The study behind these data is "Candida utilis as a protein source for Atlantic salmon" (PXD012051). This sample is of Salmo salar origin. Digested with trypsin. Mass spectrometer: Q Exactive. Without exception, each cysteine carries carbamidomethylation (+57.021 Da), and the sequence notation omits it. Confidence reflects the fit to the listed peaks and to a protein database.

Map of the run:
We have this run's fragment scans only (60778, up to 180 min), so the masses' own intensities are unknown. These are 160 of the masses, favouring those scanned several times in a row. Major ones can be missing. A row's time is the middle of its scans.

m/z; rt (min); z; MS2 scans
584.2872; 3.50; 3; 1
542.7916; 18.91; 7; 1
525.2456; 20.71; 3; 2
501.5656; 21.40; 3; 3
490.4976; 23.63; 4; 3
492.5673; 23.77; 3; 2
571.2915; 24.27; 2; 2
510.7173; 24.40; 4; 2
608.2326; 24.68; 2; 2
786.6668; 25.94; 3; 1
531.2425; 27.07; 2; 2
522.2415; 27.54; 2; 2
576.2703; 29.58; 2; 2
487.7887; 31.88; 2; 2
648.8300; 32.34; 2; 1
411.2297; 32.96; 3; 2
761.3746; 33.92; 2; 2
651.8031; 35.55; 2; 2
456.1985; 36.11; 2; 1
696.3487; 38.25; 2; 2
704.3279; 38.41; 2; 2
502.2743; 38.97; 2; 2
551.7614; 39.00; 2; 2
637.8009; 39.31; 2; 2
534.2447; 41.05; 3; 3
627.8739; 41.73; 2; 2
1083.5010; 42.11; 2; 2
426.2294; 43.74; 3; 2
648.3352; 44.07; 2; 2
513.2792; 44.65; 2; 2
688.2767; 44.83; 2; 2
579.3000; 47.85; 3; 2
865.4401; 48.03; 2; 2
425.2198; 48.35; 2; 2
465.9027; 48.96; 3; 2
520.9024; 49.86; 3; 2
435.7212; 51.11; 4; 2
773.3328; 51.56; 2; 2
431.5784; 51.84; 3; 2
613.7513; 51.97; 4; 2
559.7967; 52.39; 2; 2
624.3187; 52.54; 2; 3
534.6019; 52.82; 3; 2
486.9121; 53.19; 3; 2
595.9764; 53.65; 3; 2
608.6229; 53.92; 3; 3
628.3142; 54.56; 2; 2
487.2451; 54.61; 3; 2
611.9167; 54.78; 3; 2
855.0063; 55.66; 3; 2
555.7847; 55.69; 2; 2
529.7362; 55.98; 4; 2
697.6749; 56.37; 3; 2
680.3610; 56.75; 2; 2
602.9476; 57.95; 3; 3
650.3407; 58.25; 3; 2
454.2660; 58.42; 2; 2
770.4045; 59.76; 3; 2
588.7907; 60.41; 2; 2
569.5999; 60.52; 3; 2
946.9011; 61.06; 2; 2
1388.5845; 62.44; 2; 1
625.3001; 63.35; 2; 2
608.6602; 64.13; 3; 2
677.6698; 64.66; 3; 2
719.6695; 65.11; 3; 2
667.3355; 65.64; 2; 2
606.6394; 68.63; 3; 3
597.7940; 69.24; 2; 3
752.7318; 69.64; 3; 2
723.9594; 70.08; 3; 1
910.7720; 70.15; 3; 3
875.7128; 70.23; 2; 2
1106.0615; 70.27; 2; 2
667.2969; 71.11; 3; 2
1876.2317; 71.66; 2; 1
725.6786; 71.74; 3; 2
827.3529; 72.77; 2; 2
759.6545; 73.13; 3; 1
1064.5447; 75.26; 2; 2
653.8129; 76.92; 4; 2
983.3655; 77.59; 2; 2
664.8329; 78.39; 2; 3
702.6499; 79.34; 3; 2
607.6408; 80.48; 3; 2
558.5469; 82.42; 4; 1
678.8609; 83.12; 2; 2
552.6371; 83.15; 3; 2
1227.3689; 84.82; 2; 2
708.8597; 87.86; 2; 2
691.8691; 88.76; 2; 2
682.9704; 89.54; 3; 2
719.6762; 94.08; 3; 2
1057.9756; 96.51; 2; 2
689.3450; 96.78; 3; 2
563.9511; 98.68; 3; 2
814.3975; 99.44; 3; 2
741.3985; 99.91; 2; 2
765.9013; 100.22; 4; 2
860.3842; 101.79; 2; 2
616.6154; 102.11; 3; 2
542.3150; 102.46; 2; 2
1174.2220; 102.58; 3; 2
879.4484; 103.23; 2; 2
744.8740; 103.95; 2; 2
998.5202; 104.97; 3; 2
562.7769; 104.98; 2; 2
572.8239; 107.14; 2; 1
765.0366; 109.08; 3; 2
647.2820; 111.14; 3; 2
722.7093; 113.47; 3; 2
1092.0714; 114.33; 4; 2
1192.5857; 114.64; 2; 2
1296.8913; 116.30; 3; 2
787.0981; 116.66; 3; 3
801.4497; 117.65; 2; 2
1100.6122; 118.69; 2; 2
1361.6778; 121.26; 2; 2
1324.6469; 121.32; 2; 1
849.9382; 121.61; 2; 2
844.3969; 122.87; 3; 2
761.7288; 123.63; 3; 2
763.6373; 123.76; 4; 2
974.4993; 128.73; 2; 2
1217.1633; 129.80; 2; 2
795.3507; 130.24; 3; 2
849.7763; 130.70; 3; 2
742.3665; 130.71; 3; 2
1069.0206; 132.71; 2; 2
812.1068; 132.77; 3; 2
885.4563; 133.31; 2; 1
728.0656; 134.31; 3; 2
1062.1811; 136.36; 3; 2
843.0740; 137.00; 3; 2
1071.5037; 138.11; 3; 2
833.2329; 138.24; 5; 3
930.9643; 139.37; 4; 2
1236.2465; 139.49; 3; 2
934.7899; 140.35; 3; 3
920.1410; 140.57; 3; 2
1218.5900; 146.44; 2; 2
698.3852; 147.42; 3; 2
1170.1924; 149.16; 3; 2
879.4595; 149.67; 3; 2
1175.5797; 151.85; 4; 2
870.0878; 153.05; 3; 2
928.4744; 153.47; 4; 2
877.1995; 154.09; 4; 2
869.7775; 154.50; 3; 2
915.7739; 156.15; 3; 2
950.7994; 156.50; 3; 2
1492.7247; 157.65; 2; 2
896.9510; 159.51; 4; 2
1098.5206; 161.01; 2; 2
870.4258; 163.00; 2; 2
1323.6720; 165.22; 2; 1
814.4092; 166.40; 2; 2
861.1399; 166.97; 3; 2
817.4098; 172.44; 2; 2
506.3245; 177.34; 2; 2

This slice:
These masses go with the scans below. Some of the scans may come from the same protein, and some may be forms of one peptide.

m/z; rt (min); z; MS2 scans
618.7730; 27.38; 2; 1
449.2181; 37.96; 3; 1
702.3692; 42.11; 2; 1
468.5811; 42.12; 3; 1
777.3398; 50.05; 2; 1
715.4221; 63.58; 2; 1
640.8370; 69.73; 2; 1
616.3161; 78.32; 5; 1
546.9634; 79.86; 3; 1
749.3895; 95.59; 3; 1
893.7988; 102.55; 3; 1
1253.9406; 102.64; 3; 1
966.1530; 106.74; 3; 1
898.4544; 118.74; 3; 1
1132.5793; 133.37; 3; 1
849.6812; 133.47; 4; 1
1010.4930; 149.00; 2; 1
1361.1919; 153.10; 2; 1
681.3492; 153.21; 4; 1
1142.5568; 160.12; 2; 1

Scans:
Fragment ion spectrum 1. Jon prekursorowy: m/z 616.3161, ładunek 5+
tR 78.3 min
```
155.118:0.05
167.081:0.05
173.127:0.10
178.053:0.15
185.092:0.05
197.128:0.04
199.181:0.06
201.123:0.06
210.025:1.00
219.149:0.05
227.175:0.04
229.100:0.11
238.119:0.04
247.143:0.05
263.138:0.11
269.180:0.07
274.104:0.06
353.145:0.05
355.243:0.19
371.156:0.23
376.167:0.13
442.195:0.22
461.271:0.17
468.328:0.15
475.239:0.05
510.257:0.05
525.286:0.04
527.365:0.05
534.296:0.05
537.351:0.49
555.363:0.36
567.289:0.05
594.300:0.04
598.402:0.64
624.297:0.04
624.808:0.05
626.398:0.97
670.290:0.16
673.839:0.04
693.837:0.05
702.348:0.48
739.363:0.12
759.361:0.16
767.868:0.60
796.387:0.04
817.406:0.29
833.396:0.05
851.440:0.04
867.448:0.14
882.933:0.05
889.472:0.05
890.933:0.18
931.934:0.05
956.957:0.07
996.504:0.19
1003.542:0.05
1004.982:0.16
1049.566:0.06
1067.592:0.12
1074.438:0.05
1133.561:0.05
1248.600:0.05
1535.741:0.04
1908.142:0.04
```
Matched peaks:
y(4): 461.271
y(6) +YD: 739.363
y(7) +K: 867.448
y(8) +E: 996.504
y(9) +H: 1133.561
y(9)^2: 567.289
y(10)^2 +N: 624.297
y(11)^2 +V: 673.839
y(12)^2 +G: 702.348
y(13)^2 +M: 767.868
y(14)^2 +V: 817.406
y(15)^2 +F: 890.933
y(15)^3: 594.300
y(17)^2 +PM: 1004.982
b(3) +RVV: 355.243
b(4) +I: 468.328
b(5) +S: 555.363
b(6) +A: 626.398
b(11): 1067.592
b(11)^2: 534.296
y(12)-NH3^2: 693.837
y(13)-NH3^2: 759.361
b(5)-H2O: 537.351
b(5)-H2O^2: 269.180
b(11)-H2O: 1049.566
b(11)-H2O^2: 525.286
a(5): 527.365
a(6): 598.402
internal PS-H2O: 167.081
internal IS-CO: 173.127
internal PS: 185.092
internal IS: 201.123
internal FV-CO: 219.149
internal PM: 229.100
internal FV: 247.143
internal SAD: 274.104
internal PSAD: 371.156
internal PMF: 376.167
internal PSADA: 442.195
internal PMFV: 475.239
Ranking:
#1 RVVISAPSADAPMFVMGVNHEKYDNSLK at M+2: 99%
Source protein: Glyceraldehyde-3-phosphate dehydrogenase (gapdh, Q2A665)

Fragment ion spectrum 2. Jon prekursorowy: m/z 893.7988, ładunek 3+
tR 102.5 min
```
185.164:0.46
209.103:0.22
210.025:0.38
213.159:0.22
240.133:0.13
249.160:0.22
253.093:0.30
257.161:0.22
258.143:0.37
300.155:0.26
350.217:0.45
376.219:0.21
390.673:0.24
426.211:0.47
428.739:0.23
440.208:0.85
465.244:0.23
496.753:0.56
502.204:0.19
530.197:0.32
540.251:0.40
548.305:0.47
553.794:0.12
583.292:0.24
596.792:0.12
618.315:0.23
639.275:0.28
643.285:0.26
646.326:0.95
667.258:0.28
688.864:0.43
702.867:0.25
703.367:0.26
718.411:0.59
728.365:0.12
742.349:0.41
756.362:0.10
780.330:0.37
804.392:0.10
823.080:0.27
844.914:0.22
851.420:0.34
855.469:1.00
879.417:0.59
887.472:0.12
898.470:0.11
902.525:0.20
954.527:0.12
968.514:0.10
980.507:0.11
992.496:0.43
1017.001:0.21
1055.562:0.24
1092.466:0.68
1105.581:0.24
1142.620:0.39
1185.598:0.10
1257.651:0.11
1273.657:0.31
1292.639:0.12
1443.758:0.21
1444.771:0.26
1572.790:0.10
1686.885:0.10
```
Matched peaks:
y(3) +TQK: 376.219
y(5) +TA: 548.305
b(2) +VI: 213.159
b(3) +H: 350.217
b(4) +D: 465.244
b(6) +NY: 742.349
b(7) +H: 879.417
b(7)^2: 440.208
b(8) +I: 992.496
b(8)^2: 496.753
b(9) +I: 1105.581
b(11)^2 +EG: 646.326
b(12)^2 +L: 702.867
b(18)^2: 1017.001
y(2)-H2O: 257.161
y(2)-NH3: 258.143
a(2): 185.164
a(7): 851.420
internal IEG: 300.155
internal HDNY: 530.197
b(12)^2 iso1: 703.367
Ranking:
#1 VIHDNYHIIEGLM[Oxidation]STVHGVTATQK: 90%
Source protein: Glyceraldehyde-3-phosphate dehydrogenase (gapdh, Q2A665)

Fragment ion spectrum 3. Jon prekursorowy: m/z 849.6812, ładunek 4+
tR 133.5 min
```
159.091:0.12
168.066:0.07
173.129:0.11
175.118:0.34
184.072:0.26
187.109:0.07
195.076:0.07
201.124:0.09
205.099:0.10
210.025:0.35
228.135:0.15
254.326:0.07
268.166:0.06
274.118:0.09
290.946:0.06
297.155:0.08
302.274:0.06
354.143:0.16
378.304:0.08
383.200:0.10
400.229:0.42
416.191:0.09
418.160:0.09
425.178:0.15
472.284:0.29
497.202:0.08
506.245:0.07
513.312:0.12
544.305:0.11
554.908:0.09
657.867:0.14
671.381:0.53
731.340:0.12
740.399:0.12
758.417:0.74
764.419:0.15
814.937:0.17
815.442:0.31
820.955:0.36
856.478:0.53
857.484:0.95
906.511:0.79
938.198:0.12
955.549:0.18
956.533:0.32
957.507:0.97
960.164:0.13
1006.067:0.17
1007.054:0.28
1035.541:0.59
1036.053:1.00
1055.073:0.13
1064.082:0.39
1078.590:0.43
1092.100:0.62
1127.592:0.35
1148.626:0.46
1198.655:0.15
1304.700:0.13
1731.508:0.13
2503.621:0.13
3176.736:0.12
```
Matched peaks:
y(1) +R: 175.118
y(13)^2: 764.419
y(14)^2 +L: 820.955
y(15)^2 +A: 856.478
y(17)^2 +VV: 955.549
y(18)^2 +T: 1006.067
y(20)^2 +QD: 1127.592
y(19)-NH3^2: 1055.073
b(3)-NH3: 354.143
b(4)-NH3: 425.178
Ranking:
#1 QQNAYGGFSSTQDTVVALQALALYSTRVYSR at M+1: 55%
Source protein: Alpha-2-macroglobulin (LOC106580921, A0A1S3NRT6), if the peptide is right

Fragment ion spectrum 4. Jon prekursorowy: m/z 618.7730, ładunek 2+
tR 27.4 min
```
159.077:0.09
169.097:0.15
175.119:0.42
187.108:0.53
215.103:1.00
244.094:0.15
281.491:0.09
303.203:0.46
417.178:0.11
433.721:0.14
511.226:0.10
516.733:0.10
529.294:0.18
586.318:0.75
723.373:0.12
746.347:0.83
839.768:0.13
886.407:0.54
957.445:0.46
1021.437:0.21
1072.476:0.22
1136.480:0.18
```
Matched peaks: no assignments
Ranking: unidentified

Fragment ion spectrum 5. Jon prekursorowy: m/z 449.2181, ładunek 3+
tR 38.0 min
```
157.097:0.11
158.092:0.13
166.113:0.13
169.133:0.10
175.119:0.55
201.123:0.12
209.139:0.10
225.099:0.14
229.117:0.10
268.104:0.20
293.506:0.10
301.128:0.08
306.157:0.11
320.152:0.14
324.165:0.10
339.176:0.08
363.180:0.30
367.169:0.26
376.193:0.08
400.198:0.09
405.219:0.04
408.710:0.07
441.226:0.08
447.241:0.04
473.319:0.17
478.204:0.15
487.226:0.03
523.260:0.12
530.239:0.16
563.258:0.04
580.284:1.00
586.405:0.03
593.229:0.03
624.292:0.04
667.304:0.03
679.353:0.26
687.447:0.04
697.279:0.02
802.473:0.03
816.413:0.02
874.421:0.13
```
Matched peaks:
y(1) +R: 175.119
y(3) +SN: 376.193
y(4) +F: 523.260
y(5) +G: 580.284
y(6) +V: 679.353
y(7) +H: 816.413
y(7)^2: 408.710
b(2) +[Carbamyl]-SH: 268.104
b(3) +V: 367.169
b(4) +Y: 530.239
b(5) +H: 667.304
y(1)-NH3: 158.092
y(5)-NH3: 563.258
y(7)-NH3^2: 400.198
a(3): 339.176
internal VG: 157.097
internal YH: 301.128
internal HVGF: 441.226
Ranking:
#1 [Carbamyl]-SHVYHVGFSNR: 75%
Source protein: Alpha-2-macroglobulin (LOC106580921, A0A1S3NRT6), if the peptide is right

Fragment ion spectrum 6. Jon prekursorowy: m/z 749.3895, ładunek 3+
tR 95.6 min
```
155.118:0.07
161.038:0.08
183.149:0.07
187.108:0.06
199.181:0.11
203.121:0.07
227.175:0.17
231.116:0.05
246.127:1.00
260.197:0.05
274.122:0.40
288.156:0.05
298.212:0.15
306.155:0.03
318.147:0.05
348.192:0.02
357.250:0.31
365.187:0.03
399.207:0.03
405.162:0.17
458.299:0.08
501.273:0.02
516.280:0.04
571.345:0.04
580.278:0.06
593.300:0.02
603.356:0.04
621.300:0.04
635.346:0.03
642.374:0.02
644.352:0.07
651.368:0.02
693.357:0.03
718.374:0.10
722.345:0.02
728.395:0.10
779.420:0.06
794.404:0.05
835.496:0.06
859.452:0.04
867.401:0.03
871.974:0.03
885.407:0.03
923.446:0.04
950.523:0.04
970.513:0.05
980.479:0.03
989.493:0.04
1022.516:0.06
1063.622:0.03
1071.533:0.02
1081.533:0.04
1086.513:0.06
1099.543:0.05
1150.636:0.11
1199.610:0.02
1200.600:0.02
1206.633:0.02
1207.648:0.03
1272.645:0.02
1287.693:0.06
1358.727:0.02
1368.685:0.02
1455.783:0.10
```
Matched peaks:
y(2) +LK: 260.197
y(3) +P: 357.250
y(4) +T: 458.299
y(7) +YTL: 835.496
y(8) +D: 950.523
y(10) +SL: 1150.636
y(11) +H: 1287.693
y(11)^2: 644.352
y(12) +A: 1358.727
y(13) +P: 1455.783
y(13)^2: 728.395
y(16)^2 +SVT: 871.974
b(2) +CI: 274.122
b(3) +M: 405.162
y(11)-H2O^2: 635.346
a(2): 246.127
internal VS: 187.108
internal MV-CO: 203.121
internal MV: 231.116
internal SVT: 288.156
internal PAH: 306.155
internal MVS: 318.147
internal PAHSLD: 621.300
Ranking:
#1 CIMVSVTPAHSLDYTLTPLK: 99%
Source protein: Alpha-2-macroglobulin (LOC106580921, A0A1S3NRT6)

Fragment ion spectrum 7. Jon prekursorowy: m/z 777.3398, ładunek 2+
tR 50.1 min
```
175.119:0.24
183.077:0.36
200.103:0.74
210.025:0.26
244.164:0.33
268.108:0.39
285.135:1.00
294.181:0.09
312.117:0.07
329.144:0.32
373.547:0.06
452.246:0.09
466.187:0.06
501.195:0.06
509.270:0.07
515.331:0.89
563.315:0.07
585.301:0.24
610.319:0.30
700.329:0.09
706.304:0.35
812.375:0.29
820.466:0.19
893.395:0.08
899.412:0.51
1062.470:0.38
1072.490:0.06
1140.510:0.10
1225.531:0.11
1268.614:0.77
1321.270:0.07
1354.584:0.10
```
Matched peaks:
y(2) +FK: 294.181
y(4) +SA: 452.246
y(5) +G: 509.270
y(6) +T: 610.319
y(8) +SD: 812.375
y(9) +S: 899.412
y(10) +Y: 1062.470
y(11) +Y: 1225.531
y(12) +E: 1354.584
b(2) +AQ: 200.103
b(3) +E: 329.144
b(2)-NH3: 183.077
b(3)-NH3: 312.117
internal YYSS: 501.195
Ranking:
#1 AQEYYSSDTGSAFK: 99%
Source protein: Serotransferrin (meltf, A0A1S3KL73)

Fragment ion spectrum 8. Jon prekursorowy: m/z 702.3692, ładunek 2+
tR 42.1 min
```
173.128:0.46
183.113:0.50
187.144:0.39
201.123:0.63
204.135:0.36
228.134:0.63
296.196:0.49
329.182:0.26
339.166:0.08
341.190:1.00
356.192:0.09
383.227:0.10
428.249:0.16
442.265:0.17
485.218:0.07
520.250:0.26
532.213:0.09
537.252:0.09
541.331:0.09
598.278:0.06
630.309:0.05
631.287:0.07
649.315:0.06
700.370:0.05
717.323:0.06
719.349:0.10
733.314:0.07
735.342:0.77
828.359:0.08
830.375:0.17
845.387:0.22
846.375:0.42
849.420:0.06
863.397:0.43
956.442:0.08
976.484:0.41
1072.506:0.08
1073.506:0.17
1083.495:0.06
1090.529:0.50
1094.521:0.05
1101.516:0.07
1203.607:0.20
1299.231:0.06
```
Matched peaks:
y(2) +GK: 204.135
y(4) +YH[Oxidation]: 520.250
y(6) +SQ: 735.342
y(7) +Q: 863.397
y(8) +L: 976.484
y(9) +N: 1090.529
y(10) +L: 1203.607
b(2) +VT: 201.123
b(4) +LN: 428.249
b(5) +L: 541.331
y(5)-NH3: 631.287
y(6)-H2O: 717.323
y(7)-H2O: 845.387
y(7)-NH3: 846.375
y(9)-H2O: 1072.506
y(9)-NH3: 1073.506
y(9)-NH3^2: 537.252
b(2)-H2O: 183.113
b(3)-H2O: 296.196
a(2): 173.128
internal LN: 228.134
internal TLN: 329.182
internal NLQ: 356.192
internal TLNL: 442.265
internal SQYH[Oxidation]: 532.213
Ranking:
#1 VTLNLQSQYH[Oxidation]GK: 35%
Source protein: Alpha-2-macroglobulin (LOC106580921, A0A1S3NRT6), if the peptide is right

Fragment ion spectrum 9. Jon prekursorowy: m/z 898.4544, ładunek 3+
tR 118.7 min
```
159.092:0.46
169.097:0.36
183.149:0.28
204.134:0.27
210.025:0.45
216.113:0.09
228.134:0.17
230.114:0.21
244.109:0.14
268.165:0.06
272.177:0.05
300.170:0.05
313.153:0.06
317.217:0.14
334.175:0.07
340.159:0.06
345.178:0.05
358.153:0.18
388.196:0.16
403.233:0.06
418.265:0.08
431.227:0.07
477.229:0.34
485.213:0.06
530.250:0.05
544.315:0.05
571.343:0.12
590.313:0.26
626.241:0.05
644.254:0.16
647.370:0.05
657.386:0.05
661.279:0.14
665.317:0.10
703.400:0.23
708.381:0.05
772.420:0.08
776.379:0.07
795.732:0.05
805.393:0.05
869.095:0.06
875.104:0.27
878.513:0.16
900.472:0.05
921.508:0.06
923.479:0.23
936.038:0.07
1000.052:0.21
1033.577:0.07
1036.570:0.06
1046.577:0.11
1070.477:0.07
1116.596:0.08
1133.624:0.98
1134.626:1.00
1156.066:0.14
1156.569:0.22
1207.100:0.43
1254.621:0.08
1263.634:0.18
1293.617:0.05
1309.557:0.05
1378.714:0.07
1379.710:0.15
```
Matched peaks:
y(4): 477.229
y(5) +I: 590.313
y(6) +L: 703.400
y(8) +GY: 923.479
y(9) +L: 1036.570
y(10) +P: 1133.624
y(12) +NM: 1378.714
y(3)-NH3: 345.178
y(4)-H2O^2: 230.114
y(10)-NH3: 1116.596
y(22)-NH3^2: 1207.100
b(21)-H2O^2: 1156.569
internal PLG: 268.165
internal LGY: 334.175
internal GWN: 358.153
internal PLGY: 431.227
internal PLGYL: 544.315
imm W: 159.092
y(10) iso1: 1134.626
y(12) iso1: 1379.710
Ranking:
#1 TCHTGKGRTAGWNMPLGYLIDQSK at M+2: 85%
Source protein: Serotransferrin (meltf, A0A1S3KL73)

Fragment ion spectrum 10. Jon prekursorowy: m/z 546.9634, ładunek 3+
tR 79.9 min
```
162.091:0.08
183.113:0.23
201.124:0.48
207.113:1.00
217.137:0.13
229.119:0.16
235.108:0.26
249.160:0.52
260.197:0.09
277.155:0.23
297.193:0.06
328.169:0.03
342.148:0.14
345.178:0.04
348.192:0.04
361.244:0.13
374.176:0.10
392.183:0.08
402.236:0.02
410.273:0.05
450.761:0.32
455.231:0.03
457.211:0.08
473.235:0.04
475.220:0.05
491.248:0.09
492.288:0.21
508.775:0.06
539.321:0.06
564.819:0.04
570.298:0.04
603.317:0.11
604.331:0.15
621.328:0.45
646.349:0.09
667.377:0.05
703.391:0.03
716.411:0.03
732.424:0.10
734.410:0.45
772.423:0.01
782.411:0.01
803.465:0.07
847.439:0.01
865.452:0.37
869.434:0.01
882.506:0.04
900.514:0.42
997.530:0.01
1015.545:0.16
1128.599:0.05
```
Matched peaks:
y(4): 491.248
y(5) +I: 604.331
y(6) +K: 732.424
y(7) +A: 803.465
y(7)^2: 402.236
y(8) +P: 900.514
y(8)^2: 450.761
y(9) +D: 1015.545
y(10)^2 +I: 564.819
y(11)^2 +Y: 646.349
b(2) +SF: 235.108
b(3) +I: 348.192
y(3)-NH3: 345.178
y(4)-H2O: 473.235
y(8)-H2O: 882.506
y(9)-H2O: 997.530
a(2): 207.113
internal PAK: 297.193
internal YID: 392.183
internal PAKIE: 539.321
internal PAKIEQ: 667.377
Ranking:
#1 SFIYIDPAKIEQSK: 99%
Source protein: Alpha-2-macroglobulin (LOC106580921, A0A1S3NRT6)
Probable second peptide in the scan: EVMLEMTLK, 2+, precursor 547.29. Ions: b(2) 229.119, y(2) 260.197, y(3) 361.244, y(4) 492.288, y(5) 621.328, y(6) 734.410, y(7) 865.452

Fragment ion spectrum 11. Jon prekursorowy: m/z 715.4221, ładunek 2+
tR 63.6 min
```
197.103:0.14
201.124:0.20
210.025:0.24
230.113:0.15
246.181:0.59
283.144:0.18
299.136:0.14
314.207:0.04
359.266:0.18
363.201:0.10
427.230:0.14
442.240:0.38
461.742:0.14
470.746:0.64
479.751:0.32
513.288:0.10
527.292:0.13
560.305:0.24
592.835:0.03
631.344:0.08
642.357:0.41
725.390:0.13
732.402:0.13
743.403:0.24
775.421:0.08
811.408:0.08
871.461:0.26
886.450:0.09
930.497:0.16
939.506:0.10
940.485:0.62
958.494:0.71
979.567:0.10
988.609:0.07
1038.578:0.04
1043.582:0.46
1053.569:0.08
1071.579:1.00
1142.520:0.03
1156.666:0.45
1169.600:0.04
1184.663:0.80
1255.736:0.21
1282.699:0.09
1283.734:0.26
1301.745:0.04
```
Matched peaks:
y(2) +VK: 246.181
y(3) +L: 359.266
y(9): 988.609
b(4): 442.240
b(6) +TV: 642.357
b(7) +T: 743.403
b(8) +Q: 871.461
b(9) +S: 958.494
b(9)^2: 479.751
b(10) +L: 1071.579
b(11) +L: 1184.663
b(11)^2: 592.835
b(12) +V: 1283.734
b(2)-NH3: 197.103
b(7)-H2O: 725.390
b(7)-H2O^2: 363.201
b(8)-H2O^2: 427.230
b(9)-H2O: 940.485
b(9)-H2O^2: 470.746
b(10)-H2O: 1053.569
b(10)-H2O^2: 527.292
a(9): 930.497
a(10): 1043.582
a(11): 1156.666
a(12): 1255.736
internal TV: 201.124
internal TQ: 230.113
internal SLL: 314.207
Ranking:
#1 GRIDTVTQSLLVK: 99%
Source protein: Alpha-2-macroglobulin (LOC106580921, A0A1S3NRT6)

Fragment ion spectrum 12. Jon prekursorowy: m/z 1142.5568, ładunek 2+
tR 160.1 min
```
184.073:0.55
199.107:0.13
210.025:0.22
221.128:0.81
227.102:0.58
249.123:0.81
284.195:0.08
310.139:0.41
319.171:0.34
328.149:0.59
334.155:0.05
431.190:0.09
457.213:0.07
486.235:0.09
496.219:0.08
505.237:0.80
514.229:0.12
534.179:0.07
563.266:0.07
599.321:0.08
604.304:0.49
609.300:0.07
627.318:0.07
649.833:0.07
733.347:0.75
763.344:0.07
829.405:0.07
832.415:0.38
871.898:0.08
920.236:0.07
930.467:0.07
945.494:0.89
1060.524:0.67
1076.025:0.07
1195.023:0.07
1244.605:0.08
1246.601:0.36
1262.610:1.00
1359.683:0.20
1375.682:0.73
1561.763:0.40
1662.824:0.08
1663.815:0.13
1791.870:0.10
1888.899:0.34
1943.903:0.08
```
Matched peaks:
y(3) +SGR: 319.171
y(5) +GE: 505.237
y(6) +V: 604.304
y(7) +E: 733.347
y(8) +V: 832.415
y(9) +L: 945.494
y(10) +D: 1060.524
y(11) +W[Oxidation]: 1262.610
y(12) +I: 1375.682
y(13) +W: 1561.763
y(14) +T: 1662.824
y(15) +E: 1791.870
y(16) +P: 1888.899
b(2) +TF: 249.123
y(4)-NH3: 431.190
a(2): 221.128
internal PE-CO: 199.107
internal PE: 227.102
internal PET-H2O: 310.139
internal PET: 328.149
internal PETW: 514.229
y(14) iso1: 1663.815
Ranking:
#1 TFFPETWIW[Oxidation]DLVEVGESGR: 40%
#2 TFFPETW[Oxidation]IWDLVEVGESGR: 35%
Source protein: Alpha-2-macroglobulin (LOC106580921, A0A1S3NRT6), if the peptide is right

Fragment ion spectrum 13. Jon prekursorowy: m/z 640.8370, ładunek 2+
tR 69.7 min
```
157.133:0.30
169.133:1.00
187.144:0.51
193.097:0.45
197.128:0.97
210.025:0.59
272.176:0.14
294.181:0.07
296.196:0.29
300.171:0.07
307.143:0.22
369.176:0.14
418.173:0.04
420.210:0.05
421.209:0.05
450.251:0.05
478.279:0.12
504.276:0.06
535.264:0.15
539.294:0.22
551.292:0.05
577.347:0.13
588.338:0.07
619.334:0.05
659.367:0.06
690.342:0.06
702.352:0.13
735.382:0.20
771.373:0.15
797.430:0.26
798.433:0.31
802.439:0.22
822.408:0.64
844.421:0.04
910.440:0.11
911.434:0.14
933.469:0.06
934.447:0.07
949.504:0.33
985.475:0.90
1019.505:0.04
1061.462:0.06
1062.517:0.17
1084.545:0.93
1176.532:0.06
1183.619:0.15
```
Matched peaks:
y(4): 535.264
y(6) +SL: 735.382
y(7) +S: 822.408
y(8) +Y: 985.475
y(9) +V: 1084.545
y(10) +V: 1183.619
b(2) +PV: 197.128
b(3) +V: 296.196
a(2): 169.133
Ranking:
#1 PVVYSSLSCLR: 99%
Source protein: Alpha-2-macroglobulin (LOC106580921, A0A1S3NRT6)

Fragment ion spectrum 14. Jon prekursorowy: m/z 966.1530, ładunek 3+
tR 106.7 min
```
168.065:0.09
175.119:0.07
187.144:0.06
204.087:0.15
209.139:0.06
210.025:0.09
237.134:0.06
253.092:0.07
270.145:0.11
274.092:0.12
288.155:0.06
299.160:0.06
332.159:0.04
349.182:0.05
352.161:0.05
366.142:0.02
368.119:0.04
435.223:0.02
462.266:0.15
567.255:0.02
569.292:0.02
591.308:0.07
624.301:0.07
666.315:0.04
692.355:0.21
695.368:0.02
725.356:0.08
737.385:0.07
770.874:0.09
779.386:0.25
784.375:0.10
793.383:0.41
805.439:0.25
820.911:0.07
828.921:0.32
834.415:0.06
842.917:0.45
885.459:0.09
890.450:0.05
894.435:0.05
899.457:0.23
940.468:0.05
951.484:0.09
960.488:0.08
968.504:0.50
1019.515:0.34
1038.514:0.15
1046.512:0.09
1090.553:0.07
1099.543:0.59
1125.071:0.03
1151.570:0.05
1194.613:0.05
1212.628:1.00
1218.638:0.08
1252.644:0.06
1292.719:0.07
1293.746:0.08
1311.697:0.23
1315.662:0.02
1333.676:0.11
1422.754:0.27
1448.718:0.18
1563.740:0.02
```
Matched peaks:
y(1) +R: 175.119
y(3) +SS: 349.182
y(4) +L: 462.266
y(5) +E: 591.308
y(6) +T: 692.355
y(7) +L: 805.439
y(8) +Y: 968.504
y(9) +M: 1099.543
y(10) +L: 1212.628
y(11) +V: 1311.697
b(3) +SSL: 288.155
b(4) +F: 435.223
b(9): 1019.515
b(10) +A: 1090.553
b(11) +K: 1218.638
b(12) +D: 1333.676
b(14)^2 +DH: 793.383
b(15)^2 +V: 842.917
b(16)^2 +L: 899.457
b(18)^2 +MY: 1046.512
y(3)-NH3: 332.159
y(8)-NH3: 951.484
y(10)-H2O: 1194.613
b(3)-H2O: 270.145
b(12)-H2O: 1315.662
b(14)-H2O^2: 784.375
b(16)-H2O^2: 890.450
precursor^2: 1448.718
internal HV-CO: 209.139
internal HV: 237.134
internal DH: 253.092
internal DHV: 352.161
internal DDH: 368.119
Ranking:
#1 SSLFVDRVDAKDDHVLMYLTELSSR: 99%
Source protein: Alpha-2-macroglobulin (LOC106580921, A0A1S3NRT6)

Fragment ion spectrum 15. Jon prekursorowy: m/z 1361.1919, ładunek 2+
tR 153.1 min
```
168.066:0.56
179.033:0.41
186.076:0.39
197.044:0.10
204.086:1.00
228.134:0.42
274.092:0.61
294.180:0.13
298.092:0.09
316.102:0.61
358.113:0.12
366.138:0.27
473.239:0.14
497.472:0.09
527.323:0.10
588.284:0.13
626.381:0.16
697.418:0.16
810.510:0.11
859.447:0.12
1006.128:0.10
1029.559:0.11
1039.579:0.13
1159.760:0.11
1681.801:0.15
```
Matched peaks:
y(2) +FK: 294.180
y(4) +YM: 588.284
y(13): 1681.801
b(5): 527.323
b(6) +V: 626.381
b(7) +A: 697.418
b(8) +I: 810.510
b(10) +ND: 1039.579
Ranking:
#1 KGVEIVAINDPFIDLDYMVYMFK at M+1: 90%
Source protein: Glyceraldehyde-3-phosphate dehydrogenase (gapdh, Q2A665)

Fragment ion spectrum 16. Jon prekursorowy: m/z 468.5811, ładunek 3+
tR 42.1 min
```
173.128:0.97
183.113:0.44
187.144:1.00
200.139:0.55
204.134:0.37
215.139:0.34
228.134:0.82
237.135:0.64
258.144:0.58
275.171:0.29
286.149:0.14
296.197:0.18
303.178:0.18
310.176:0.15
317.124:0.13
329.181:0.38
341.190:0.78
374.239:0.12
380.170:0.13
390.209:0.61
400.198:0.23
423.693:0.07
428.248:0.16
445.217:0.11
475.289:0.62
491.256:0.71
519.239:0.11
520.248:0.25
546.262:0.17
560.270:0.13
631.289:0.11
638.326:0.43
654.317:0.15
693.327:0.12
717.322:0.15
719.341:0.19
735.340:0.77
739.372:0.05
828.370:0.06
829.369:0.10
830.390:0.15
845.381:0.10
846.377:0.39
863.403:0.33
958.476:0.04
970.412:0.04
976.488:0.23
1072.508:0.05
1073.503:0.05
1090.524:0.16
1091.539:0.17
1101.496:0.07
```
Matched peaks:
y(2) +GK: 204.134
y(4) +YH[Oxidation]: 520.248
y(6) +SQ: 735.340
y(7) +Q: 863.403
y(8) +L: 976.488
y(9) +N: 1090.524
b(4): 428.248
y(5)-NH3: 631.289
y(6)-H2O: 717.322
y(7)-H2O: 845.381
y(7)-NH3: 846.377
y(7)-NH3^2: 423.693
y(8)-H2O: 958.476
y(9)-H2O: 1072.508
y(9)-NH3: 1073.503
b(2)-H2O: 183.113
b(3)-H2O: 296.197
a(2): 173.128
internal TLN: 329.181
Ranking:
#1 VTLNLQSQYH[Oxidation]GK: 45%
Source protein: Alpha-2-macroglobulin (LOC106580921, A0A1S3NRT6), if the peptide is right

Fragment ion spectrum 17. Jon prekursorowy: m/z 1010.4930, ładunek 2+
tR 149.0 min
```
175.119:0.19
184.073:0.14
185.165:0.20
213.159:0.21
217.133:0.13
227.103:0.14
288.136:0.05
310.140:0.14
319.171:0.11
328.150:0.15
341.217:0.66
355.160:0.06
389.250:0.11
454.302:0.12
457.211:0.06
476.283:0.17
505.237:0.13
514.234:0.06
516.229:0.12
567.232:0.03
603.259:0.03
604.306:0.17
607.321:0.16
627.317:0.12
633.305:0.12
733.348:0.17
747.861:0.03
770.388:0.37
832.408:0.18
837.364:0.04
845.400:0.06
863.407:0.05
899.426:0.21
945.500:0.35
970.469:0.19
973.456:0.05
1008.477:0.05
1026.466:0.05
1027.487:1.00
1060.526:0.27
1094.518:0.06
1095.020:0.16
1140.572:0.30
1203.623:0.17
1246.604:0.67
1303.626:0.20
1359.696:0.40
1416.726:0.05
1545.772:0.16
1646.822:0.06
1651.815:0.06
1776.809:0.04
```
Matched peaks:
y(1) +R: 175.119
y(3) +SG: 319.171
y(5) +GE: 505.237
y(6) +V: 604.306
y(7) +E: 733.348
y(8) +V: 832.408
y(9) +L: 945.500
y(10) +D: 1060.526
y(11) +W: 1246.604
y(12) +I: 1359.696
y(13) +W: 1545.772
y(14) +T: 1646.822
b(4)-H2O: 457.211
a(2): 217.133
internal PET-H2O: 310.140
internal PET: 328.150
internal PETW: 514.234
internal PETWI: 627.317
Ranking:
#1 FPETWIWDLVEVGESGR: 99%
Source protein: Alpha-2-macroglobulin (LOC106580921, A0A1S3NRT6)

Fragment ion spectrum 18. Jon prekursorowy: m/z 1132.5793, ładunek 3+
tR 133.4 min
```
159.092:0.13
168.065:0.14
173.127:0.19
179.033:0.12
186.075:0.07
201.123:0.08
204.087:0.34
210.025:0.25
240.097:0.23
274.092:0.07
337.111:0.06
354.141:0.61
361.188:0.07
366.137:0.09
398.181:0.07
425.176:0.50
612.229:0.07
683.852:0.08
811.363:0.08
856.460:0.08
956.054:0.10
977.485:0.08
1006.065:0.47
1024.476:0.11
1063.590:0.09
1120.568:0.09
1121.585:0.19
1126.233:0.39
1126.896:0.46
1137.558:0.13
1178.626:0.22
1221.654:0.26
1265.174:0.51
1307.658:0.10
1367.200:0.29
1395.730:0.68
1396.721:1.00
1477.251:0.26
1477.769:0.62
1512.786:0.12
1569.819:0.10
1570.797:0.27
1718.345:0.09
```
Matched peaks:
y(18)^2: 1006.065
y(19)^2 +D: 1063.590
y(22)^2 +STQ: 1221.654
y(23)^2 +S: 1265.174
y(25)^2 +GF: 1367.200
y(26)^2 +G: 1395.730
y(27)^2 +Y: 1477.251
y(28)^2 +A: 1512.786
y(29)^2 +N: 1569.819
b(2)-NH3: 240.097
b(3)-NH3: 354.141
b(4)-NH3: 425.176
precursor-H2O^3: 1126.233
internal TV-CO: 173.127
internal TV: 201.123
Ranking:
#1 QQNAYGGFSSTQDTVVALQALALYSTRVYSR at M+1: 70%
#2 Q[Deamidated]QNAYGGFSSTQDTVVALQALALYSTRVYSR: 15%
Source protein: Alpha-2-macroglobulin (LOC106580921, A0A1S3NRT6)

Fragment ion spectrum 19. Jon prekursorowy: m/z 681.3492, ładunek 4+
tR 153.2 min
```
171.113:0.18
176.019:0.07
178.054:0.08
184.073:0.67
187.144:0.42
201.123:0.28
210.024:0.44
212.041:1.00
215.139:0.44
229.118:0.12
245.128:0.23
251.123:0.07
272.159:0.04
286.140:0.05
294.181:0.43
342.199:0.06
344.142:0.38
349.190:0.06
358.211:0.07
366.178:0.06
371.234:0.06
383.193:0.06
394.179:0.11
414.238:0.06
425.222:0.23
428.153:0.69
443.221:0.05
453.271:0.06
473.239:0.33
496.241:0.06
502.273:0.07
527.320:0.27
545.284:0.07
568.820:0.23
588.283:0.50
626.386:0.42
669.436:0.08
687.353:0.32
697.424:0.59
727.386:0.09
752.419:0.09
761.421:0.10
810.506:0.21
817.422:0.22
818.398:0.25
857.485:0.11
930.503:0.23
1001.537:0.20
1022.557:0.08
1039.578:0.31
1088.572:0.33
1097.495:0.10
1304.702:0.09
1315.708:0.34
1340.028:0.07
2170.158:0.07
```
Matched peaks:
y(2) +FK: 294.181
y(3) +M: 425.222
y(4) +Y: 588.283
y(5) +V: 687.353
y(6) +M: 818.398
b(4): 414.238
b(5) +I: 527.320
b(6) +V: 626.386
b(7) +A: 697.424
b(8) +I: 810.506
b(10) +ND: 1039.578
b(11)^2 +P: 568.820
b(10)-NH3: 1022.557
internal GVE: 286.140
internal PFI: 358.211
internal YMV: 394.179
internal DPFI: 473.239
Ranking:
#1 KGVEIVAINDPFIDLDYMVYMFK at M+2: 99%
Source protein: Glyceraldehyde-3-phosphate dehydrogenase (gapdh, Q2A665)

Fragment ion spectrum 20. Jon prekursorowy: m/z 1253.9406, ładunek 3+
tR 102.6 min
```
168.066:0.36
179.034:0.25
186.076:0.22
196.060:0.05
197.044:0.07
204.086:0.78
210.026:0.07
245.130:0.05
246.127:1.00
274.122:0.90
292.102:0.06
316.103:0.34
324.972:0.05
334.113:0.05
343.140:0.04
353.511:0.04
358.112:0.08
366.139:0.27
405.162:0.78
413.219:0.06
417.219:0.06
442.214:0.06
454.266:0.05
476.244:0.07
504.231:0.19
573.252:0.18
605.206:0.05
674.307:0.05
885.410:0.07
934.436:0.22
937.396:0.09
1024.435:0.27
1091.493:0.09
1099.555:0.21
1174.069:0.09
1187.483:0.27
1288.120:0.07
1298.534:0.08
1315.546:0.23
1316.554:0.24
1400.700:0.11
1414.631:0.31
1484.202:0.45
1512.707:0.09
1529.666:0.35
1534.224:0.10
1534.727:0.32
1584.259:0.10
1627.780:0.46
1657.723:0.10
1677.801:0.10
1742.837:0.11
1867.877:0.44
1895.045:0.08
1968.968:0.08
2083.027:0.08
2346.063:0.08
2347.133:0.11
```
Matched peaks:
y(4): 417.219
y(8): 937.396
y(9) +S: 1024.435
y(10) +Y: 1187.483
y(11) +Q: 1315.546
y(12) +V: 1414.631
y(13) +D: 1529.666
y(14) +K: 1657.723
y(16) +PL: 1867.877
y(16)^2: 934.436
b(2) +CI: 274.122
b(3) +M: 405.162
b(4) +V: 504.231
b(27)^2: 1534.224
y(11)-NH3: 1298.534
b(5)-H2O: 573.252
b(18)-H2O: 1968.968
a(2): 246.127
internal IM: 245.130
internal PLKD: 454.266
y(11) iso1: 1316.554
b(27)^2 iso1: 1534.727
Ranking:
#1 CIMVSVTPAHSLDYTLTPLKDVQYSSCLCANGR at M+3: 90%
Source protein: Alpha-2-macroglobulin (LOC106580921, A0A1S3NRT6)

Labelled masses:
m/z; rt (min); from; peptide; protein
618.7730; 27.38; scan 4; unknown; -
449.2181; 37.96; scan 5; [Carbamyl]-SHVYHVGFSNR (uncertain); Alpha-2-macroglobulin (A0A1S3NRT6), if the peptide is right
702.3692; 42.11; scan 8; VTLNLQSQYH[Oxidation]GK (only a guess); Alpha-2-macroglobulin (A0A1S3NRT6), if the peptide is right
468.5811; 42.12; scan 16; VTLNLQSQYH[Oxidation]GK (only a guess); Alpha-2-macroglobulin (A0A1S3NRT6), if the peptide is right
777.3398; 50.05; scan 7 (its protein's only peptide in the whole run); AQEYYSSDTGSAFK; meltf (rests on one peptide)
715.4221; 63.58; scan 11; GRIDTVTQSLLVK; Alpha-2-macroglobulin (A0A1S3NRT6)
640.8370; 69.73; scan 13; PVVYSSLSCLR; Alpha-2-macroglobulin (A0A1S3NRT6)
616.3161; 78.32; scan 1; RVVISAPSADAPMFVMGVNHEKYDNSLK at M+2; gapdh
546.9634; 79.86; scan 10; SFIYIDPAKIEQSK; Alpha-2-macroglobulin (A0A1S3NRT6)
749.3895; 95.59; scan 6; CIMVSVTPAHSLDYTLTPLK; Alpha-2-macroglobulin (A0A1S3NRT6)
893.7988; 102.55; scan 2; VIHDNYHIIEGLM[Oxidation]STVHGVTATQK; gapdh
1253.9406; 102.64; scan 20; CIMVSVTPAHSLDYTLTPLKDVQYSSCLCANGR at M+3; Alpha-2-macroglobulin (A0A1S3NRT6)
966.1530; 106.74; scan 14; SSLFVDRVDAKDDHVLMYLTELSSR; Alpha-2-macroglobulin (A0A1S3NRT6)
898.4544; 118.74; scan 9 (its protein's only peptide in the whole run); TCHTGKGRTAGWNMPLGYLIDQSK at M+2; meltf (rests on one peptide)
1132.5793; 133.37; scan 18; QQNAYGGFSSTQDTVVALQALALYSTRVYSR at M+1 (uncertain); Alpha-2-macroglobulin (A0A1S3NRT6)
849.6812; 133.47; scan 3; QQNAYGGFSSTQDTVVALQALALYSTRVYSR at M+1 (uncertain); Alpha-2-macroglobulin (A0A1S3NRT6), if the peptide is right
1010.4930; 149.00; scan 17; FPETWIWDLVEVGESGR; Alpha-2-macroglobulin (A0A1S3NRT6)
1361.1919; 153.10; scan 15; KGVEIVAINDPFIDLDYMVYMFK at M+1; gapdh
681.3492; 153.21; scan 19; KGVEIVAINDPFIDLDYMVYMFK at M+2; gapdh
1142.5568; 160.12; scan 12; TFFPETWIW[Oxidation]DLVEVGESGR (only a guess); Alpha-2-macroglobulin (A0A1S3NRT6), if the peptide is right

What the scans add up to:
- Scans 1, 2, 15 and 19: 3 peptides of Glyceraldehyde-3-phosphate dehydrogenase (gapdh, Q2A665). These scans cover residues 25-47, 117-144 and 162-185 of its 334 residues.
- Scans 6, 10, 11, 13, 14, 17, 18 and 20: 8 peptides of Alpha-2-macroglobulin (LOC106580921, A0A1S3NRT6). These scans cover residues 751-767, 836-868, 909-921, 1065-1078, 1130-1140, 1235-1265 and 1393-1417 of its 1461 residues. Scans 3, 5, 8, 12 and 16 may belong here too.
- Scans 7 and 9: 2 peptides of Serotransferrin (meltf, A0A1S3KL73). These scans cover residues 128-151 and 635-648 of its 718 residues.